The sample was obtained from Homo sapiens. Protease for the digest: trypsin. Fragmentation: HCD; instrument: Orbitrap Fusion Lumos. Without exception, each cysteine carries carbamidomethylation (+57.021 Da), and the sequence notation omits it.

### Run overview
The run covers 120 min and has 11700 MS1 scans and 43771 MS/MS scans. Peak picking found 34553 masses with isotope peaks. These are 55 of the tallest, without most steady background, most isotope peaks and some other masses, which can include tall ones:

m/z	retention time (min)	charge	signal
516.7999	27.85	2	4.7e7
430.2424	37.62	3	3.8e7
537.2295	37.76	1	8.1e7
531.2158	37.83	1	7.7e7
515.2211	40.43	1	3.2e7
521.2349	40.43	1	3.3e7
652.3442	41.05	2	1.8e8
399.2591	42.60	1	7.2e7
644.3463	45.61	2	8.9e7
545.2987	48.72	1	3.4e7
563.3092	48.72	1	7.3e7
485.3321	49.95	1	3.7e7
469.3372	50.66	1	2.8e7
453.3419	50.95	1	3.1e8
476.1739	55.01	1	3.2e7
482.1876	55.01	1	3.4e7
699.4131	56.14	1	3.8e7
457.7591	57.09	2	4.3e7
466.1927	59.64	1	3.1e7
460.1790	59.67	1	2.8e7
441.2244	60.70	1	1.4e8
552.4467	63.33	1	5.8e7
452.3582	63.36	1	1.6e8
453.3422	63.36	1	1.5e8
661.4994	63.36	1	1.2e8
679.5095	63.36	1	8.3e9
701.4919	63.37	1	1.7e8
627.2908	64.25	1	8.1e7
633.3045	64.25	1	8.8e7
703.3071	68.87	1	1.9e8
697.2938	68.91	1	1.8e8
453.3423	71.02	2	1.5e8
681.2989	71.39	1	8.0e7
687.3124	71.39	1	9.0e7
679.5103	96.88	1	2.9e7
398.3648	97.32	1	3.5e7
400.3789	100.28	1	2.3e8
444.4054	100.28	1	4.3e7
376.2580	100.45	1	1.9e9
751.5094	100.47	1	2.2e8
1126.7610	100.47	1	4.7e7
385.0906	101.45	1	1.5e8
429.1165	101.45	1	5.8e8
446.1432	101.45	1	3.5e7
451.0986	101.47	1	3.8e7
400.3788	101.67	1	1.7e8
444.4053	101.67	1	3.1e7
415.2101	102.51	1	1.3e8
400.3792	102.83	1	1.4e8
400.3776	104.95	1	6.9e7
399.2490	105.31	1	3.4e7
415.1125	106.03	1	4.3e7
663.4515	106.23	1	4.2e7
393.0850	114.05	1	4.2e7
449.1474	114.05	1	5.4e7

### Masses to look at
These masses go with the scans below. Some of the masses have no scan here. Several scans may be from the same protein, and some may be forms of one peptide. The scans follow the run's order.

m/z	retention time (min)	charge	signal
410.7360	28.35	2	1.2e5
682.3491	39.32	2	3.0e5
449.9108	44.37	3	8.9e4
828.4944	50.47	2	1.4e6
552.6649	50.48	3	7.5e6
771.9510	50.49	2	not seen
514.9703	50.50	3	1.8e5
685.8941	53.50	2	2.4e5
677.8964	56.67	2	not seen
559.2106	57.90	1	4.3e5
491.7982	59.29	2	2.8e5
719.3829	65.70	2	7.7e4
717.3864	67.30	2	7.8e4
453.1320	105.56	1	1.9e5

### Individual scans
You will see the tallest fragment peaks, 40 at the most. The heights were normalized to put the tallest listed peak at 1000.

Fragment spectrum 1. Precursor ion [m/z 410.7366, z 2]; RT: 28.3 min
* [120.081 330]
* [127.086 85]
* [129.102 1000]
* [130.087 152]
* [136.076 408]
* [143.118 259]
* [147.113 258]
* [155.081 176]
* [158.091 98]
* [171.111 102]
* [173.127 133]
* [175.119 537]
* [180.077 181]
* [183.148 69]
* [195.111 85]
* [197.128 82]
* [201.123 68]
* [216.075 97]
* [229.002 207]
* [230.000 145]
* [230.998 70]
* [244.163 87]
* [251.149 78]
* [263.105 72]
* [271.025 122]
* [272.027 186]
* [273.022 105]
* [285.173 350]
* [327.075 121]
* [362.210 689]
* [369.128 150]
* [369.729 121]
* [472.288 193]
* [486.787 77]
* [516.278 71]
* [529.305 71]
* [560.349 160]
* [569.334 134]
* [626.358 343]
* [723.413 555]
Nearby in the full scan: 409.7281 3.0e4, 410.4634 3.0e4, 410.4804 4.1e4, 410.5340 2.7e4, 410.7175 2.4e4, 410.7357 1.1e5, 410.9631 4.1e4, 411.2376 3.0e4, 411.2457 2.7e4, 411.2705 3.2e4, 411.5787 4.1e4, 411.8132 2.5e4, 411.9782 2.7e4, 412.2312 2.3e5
What each peak is: 175.119 y1 +R; 472.288 y4 +PIS; 569.334 y5 +P; 285.173 y5++; 626.358 y6 +G; 723.413 y7 +P; 362.210 y7++; 195.111 b2 +PP; 158.091 y1-NH3
Possible peptides:
  PPGPPISR | almost certain, 99%
Protein: Eukaryotic translation initiation factor 4 gamma 1 (EIF4G1, Q04637)

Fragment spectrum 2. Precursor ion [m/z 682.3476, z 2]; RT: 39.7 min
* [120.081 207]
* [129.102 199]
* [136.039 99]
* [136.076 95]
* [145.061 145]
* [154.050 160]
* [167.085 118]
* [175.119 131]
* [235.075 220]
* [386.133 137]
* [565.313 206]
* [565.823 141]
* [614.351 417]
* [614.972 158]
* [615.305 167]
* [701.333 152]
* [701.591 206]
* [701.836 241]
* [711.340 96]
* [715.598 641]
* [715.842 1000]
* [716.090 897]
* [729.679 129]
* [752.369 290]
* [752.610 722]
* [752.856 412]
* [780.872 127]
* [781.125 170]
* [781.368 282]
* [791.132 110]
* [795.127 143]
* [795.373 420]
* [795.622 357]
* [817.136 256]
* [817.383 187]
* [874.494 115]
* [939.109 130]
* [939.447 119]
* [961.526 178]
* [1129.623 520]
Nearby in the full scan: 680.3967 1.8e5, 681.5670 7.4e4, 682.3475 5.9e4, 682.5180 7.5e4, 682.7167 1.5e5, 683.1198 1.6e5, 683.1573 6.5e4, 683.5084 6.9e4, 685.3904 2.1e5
What each peak is: 614.351 y6; 874.494 y8 +FL; 961.526 y9 +S; 1129.623 y11 +PA; 565.313 y11++; 235.075 b2 +SM(+15.99); 129.102 y1-H2O; 120.081 imm(F)
Possible peptides:
  SM(+15.99)PASFLPPSSVK | highly likely, 90%
Protein: Squalene monooxygenase (SQLE, Q14534)

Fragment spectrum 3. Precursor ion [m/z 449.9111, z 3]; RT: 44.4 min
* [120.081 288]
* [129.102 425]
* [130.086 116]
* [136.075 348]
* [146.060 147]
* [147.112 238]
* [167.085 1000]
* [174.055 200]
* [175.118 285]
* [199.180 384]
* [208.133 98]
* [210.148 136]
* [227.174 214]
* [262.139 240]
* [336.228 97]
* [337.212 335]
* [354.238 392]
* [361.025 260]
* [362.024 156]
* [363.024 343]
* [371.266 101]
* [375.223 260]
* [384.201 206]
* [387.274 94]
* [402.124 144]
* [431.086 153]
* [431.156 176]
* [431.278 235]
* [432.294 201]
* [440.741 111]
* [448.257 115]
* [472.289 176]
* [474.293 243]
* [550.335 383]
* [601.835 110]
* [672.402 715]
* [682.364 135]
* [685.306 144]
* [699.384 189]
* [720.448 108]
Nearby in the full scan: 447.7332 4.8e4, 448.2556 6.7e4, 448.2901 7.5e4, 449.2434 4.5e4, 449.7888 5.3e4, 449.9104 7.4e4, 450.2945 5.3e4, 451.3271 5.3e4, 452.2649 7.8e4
What each peak is: 175.118 y1 +R; 387.274 y3 +IV; 550.335 y4 +Y; 720.448 y6 +GL; 384.201 b3 +HFV; 685.306 b6 +PM(+15.99)G; 120.081 imm(F); 136.075 imm(Y)
Possible peptides:
  HFVPM(+15.99)GLYIVR | almost certain, 99%
Protein: Cap-specific mRNA (nucleoside-2'-O-)-methyltransferase 1 (CMTR1, Q8N1G2)

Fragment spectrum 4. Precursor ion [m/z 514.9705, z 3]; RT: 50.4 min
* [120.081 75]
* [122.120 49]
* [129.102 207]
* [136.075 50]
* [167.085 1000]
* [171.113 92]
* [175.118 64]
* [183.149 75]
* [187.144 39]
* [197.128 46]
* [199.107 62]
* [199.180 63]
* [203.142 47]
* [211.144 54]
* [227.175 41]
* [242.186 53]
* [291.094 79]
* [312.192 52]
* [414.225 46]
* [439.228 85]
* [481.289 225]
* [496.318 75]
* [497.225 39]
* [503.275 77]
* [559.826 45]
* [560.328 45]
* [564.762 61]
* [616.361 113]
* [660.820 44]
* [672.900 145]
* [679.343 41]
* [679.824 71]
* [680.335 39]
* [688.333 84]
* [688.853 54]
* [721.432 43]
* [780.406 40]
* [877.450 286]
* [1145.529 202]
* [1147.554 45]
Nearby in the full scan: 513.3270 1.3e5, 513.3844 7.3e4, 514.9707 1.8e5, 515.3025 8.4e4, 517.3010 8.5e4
What each peak is: 175.118 y1 +R; 780.406 y7; 877.450 y8 +P; 439.228 y8++; 503.275 y9++ +K; 559.826 y10++ +L; 616.361 y11++ +I; 672.900 y12++ +L; 721.432 y13++ +P; 481.289 y13+++; 199.107 b2 +TP; 312.192 b3 +L; 171.113 a2; 120.081 imm(F); 560.328 y10++ isotope
Possible peptides:
  TPLILKPFGNSISR | almost certain, 99%
Protein: Delta(14)-sterol reductase LBR (LBR, Q14739)

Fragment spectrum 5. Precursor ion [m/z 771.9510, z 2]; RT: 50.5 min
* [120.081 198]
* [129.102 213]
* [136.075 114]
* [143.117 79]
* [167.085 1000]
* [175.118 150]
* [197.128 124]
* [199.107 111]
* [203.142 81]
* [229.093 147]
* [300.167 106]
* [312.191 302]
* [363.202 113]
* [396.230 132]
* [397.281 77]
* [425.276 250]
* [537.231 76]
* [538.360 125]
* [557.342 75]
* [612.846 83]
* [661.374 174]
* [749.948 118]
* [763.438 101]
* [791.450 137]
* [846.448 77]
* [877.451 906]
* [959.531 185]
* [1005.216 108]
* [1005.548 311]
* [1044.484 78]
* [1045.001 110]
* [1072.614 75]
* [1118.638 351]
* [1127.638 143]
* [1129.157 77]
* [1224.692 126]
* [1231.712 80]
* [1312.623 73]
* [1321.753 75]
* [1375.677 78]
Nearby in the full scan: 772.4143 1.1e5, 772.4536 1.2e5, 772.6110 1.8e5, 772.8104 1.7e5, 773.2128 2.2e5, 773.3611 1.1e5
The same neutral mass as scan 4, at another charge and at about the same time. The peaks in common include scan 4's b2, b3, y1 and y8.
What each peak is: 175.118 y1 +R; 877.451 y8; 1005.548 y9 +K; 1118.638 y10 +L; 1231.712 y11 +I; 199.107 b2 +TP; 312.191 b3 +L; 425.276 b4 +I; 538.360 b5 +L; 397.281 a4; 763.438 prec-NH3++; 120.081 imm(F)
Possible peptides:
  TPLILKPFGNSISR | highly likely, 90%
Protein: Delta(14)-sterol reductase LBR (LBR, Q14739)

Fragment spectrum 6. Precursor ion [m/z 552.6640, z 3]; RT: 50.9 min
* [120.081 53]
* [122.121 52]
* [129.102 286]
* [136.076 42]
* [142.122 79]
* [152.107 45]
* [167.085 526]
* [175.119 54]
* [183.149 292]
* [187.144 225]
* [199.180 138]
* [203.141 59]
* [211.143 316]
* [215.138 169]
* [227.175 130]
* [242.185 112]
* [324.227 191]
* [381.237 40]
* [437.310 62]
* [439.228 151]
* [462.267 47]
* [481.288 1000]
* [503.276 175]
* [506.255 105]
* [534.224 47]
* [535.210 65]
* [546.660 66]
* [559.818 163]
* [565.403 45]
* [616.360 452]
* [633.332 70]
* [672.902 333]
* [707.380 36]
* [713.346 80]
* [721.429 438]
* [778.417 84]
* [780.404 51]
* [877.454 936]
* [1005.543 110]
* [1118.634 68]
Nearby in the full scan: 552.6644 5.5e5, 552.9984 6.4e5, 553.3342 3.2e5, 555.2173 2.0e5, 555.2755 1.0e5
Relative to scan 4, the neutral mass is about 113.08 Da heavier. The two peak together, so the shorter may have broken off the longer in the ion source. Recurring here: that scan's y8, y8++, y9++, y10++, y11++, y12++, y13++ and y13+++.
What each peak is: 175.119 y1 +R; 462.267 y4 +SIS; 633.332 y6 +GN; 780.404 y7 +F; 877.454 y8 +P; 439.228 y8++; 1005.543 y9 +K; 503.276 y9++; 1118.634 y10 +L; 559.818 y10++; 616.360 y11++ +I; 672.902 y12++ +L; 721.429 y13++ +P; 481.288 y13+++; 215.138 b2 +LT; 187.144 a2; 546.660 prec-H2O+++; 183.149 internal PL-CO; 199.180 internal LI-CO; 211.143 internal PL; 227.175 internal LI; 242.185 internal LK; 324.227 internal PLI; 437.310 internal PLIL; 565.403 internal PLILK; 120.081 imm(F)
Possible peptides:
  LTPLILKPFGNSISR | almost certain, 99%
Protein: Delta(14)-sterol reductase LBR (LBR, Q14739)

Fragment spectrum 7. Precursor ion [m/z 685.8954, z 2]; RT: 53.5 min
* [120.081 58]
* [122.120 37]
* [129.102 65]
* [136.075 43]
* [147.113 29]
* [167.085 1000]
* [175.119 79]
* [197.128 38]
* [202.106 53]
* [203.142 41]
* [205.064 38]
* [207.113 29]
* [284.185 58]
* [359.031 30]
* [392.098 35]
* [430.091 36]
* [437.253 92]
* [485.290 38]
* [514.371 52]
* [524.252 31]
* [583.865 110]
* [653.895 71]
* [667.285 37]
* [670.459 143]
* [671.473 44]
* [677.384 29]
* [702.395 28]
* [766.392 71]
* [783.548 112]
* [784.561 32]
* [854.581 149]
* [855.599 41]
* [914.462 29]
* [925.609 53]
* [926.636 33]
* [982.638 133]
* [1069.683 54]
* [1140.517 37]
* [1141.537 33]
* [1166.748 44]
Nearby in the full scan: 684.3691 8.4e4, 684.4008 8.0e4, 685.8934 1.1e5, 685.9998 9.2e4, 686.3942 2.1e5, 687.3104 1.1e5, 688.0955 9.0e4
What each peak is: 175.119 y1 +R; 514.371 y4 +LIL; 670.459 y6 +GV; 783.548 y7 +L; 854.581 y8 +A; 925.609 y9 +A; 982.638 y10 +G; 1069.683 y11 +S; 583.865 y12++ +P; 205.064 b2 +M(+15.99)G; 653.895 prec-CH4SO++; 677.384 prec-NH3++
Possible peptides:
  M(+15.99)GPSGAALGVLILR | almost certain, 99%
Protein: Serine/threonine-protein kinase 11-interacting protein (STK11IP, Q8N1F8)

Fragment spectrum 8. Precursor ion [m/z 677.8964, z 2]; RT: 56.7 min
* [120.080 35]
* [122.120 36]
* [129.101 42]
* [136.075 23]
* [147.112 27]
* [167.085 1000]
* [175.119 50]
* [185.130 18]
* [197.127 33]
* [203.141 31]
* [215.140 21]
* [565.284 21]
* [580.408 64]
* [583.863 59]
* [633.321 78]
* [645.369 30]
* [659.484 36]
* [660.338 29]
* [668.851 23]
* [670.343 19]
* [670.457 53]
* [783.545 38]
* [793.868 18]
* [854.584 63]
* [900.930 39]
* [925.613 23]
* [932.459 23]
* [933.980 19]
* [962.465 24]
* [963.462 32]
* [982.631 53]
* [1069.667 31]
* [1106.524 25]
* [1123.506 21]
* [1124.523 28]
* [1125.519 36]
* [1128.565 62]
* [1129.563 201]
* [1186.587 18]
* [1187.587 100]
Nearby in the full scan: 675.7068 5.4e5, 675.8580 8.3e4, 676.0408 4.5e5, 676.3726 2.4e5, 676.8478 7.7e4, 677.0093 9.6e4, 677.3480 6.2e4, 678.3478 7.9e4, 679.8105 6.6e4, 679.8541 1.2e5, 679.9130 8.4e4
Against scan 7, this peptide measures about 16.00 Da lighter. The peaks in common include scan 7's y1, y6, y7, y8, y9, y10, y11 and y12++.
What each peak is: 175.119 y1 +R; 670.457 y6; 783.545 y7 +L; 854.584 y8 +A; 925.613 y9 +A; 982.631 y10 +G; 1069.667 y11 +S; 583.863 y12++ +P
Possible peptides:
  MGPSGAALGVLILR | highly likely, 90%
Protein: Serine/threonine-protein kinase 11-interacting protein (STK11IP, Q8N1F8)

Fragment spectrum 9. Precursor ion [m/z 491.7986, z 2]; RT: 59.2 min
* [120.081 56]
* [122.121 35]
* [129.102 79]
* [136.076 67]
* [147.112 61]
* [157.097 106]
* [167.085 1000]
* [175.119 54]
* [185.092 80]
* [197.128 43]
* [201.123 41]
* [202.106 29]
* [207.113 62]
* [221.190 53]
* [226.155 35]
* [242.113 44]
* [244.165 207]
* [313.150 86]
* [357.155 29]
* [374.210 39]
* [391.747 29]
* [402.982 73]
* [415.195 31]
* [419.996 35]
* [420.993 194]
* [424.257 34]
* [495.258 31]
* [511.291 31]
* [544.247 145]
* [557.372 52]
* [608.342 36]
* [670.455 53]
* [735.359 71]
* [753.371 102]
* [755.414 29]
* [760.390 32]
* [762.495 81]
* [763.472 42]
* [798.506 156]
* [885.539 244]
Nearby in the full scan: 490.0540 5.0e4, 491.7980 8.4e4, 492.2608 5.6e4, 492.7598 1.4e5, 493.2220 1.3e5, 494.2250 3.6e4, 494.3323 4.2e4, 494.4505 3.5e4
What each peak is: 147.112 y1 +K; 244.165 y2 +P; 670.455 y6; 798.506 y8 +GA; 885.539 y9 +S; 185.092 b2 +PS; 242.113 b3 +G; 313.150 b4 +A; 129.102 y1-H2O; 226.155 y2-H2O; 608.342 b7-H2O; 157.097 a2
Possible peptides:
  PSGAILSLPK | almost certain, 99%
Protein: ER membrane protein complex subunit 1 (EMC1, Q8N766)

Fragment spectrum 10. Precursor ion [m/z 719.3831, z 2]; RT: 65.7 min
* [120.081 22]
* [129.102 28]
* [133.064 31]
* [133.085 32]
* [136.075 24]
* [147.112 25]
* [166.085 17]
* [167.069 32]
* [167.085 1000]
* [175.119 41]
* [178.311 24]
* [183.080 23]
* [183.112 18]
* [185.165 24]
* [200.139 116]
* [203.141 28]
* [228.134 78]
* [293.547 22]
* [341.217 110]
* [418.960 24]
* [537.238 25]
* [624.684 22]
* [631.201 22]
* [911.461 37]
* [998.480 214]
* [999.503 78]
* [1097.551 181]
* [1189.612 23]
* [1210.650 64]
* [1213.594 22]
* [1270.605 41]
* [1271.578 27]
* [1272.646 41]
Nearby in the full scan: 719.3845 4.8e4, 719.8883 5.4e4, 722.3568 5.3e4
What each peak is: 175.119 y1 +R; 911.461 y7; 998.480 y8 +S; 1097.551 y9 +V; 1210.650 y10 +L; 228.134 b2 +NL; 341.217 b3 +L; 999.503 b9-H2O; 200.139 a2; 120.081 imm(F)
Possible peptides:
  NLLVSGW(+3.99)WGFVR | less likely, 20%
  NLLVSGWW(+3.99)GFVR | less likely, 20%
  something unlisted | about even, 60%
Localization is not certain.
Protein: Delta(14)-sterol reductase LBR (LBR, Q14739), if the peptide is right

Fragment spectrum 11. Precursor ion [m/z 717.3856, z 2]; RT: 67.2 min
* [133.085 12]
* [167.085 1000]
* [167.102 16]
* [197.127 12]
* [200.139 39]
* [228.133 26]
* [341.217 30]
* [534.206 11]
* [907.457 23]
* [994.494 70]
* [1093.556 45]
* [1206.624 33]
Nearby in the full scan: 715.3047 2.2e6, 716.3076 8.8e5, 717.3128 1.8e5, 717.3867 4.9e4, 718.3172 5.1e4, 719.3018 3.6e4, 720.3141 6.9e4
What each peak is: 907.457 y7; 994.494 y8 +S; 1093.556 y9 +V; 1206.624 y10 +L; 228.133 b2 +NL; 341.217 b3 +L; 200.139 a2
Possible peptides:
  NLLVSGWWGFVR | highly likely, 90%
Protein: Delta(14)-sterol reductase LBR (LBR, Q14739)

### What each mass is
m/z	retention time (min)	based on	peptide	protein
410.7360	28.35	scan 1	PPGPPISR	EIF4G1
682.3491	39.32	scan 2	SM(+15.99)PASFLPPSSVK	SQLE
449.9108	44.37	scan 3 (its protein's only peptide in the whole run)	HFVPM(+15.99)GLYIVR	CMTR1 (rests on one peptide)
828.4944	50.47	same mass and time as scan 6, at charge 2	LTPLILKPFGNSISR	LBR
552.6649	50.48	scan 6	LTPLILKPFGNSISR	LBR
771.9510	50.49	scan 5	TPLILKPFGNSISR	LBR
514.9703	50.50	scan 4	TPLILKPFGNSISR	LBR
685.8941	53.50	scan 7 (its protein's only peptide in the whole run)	M(+15.99)GPSGAALGVLILR	STK11IP (rests on one peptide)
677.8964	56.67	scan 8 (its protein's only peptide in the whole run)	MGPSGAALGVLILR	STK11IP (rests on one peptide)
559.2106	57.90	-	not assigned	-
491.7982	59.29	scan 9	PSGAILSLPK	EMC1
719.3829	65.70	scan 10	NLLVSGW(+3.99)WGFVR (only a guess)	LBR, if the peptide is right
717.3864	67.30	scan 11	NLLVSGWWGFVR	LBR
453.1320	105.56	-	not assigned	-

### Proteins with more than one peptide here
- Scans 4, 5, 6 and 11: 3 peptides of Delta(14)-sterol reductase LBR (LBR, Q14739). These scans cover residues 117-131 and 533-544 of its 615 residues. Scan 10 may belong here too.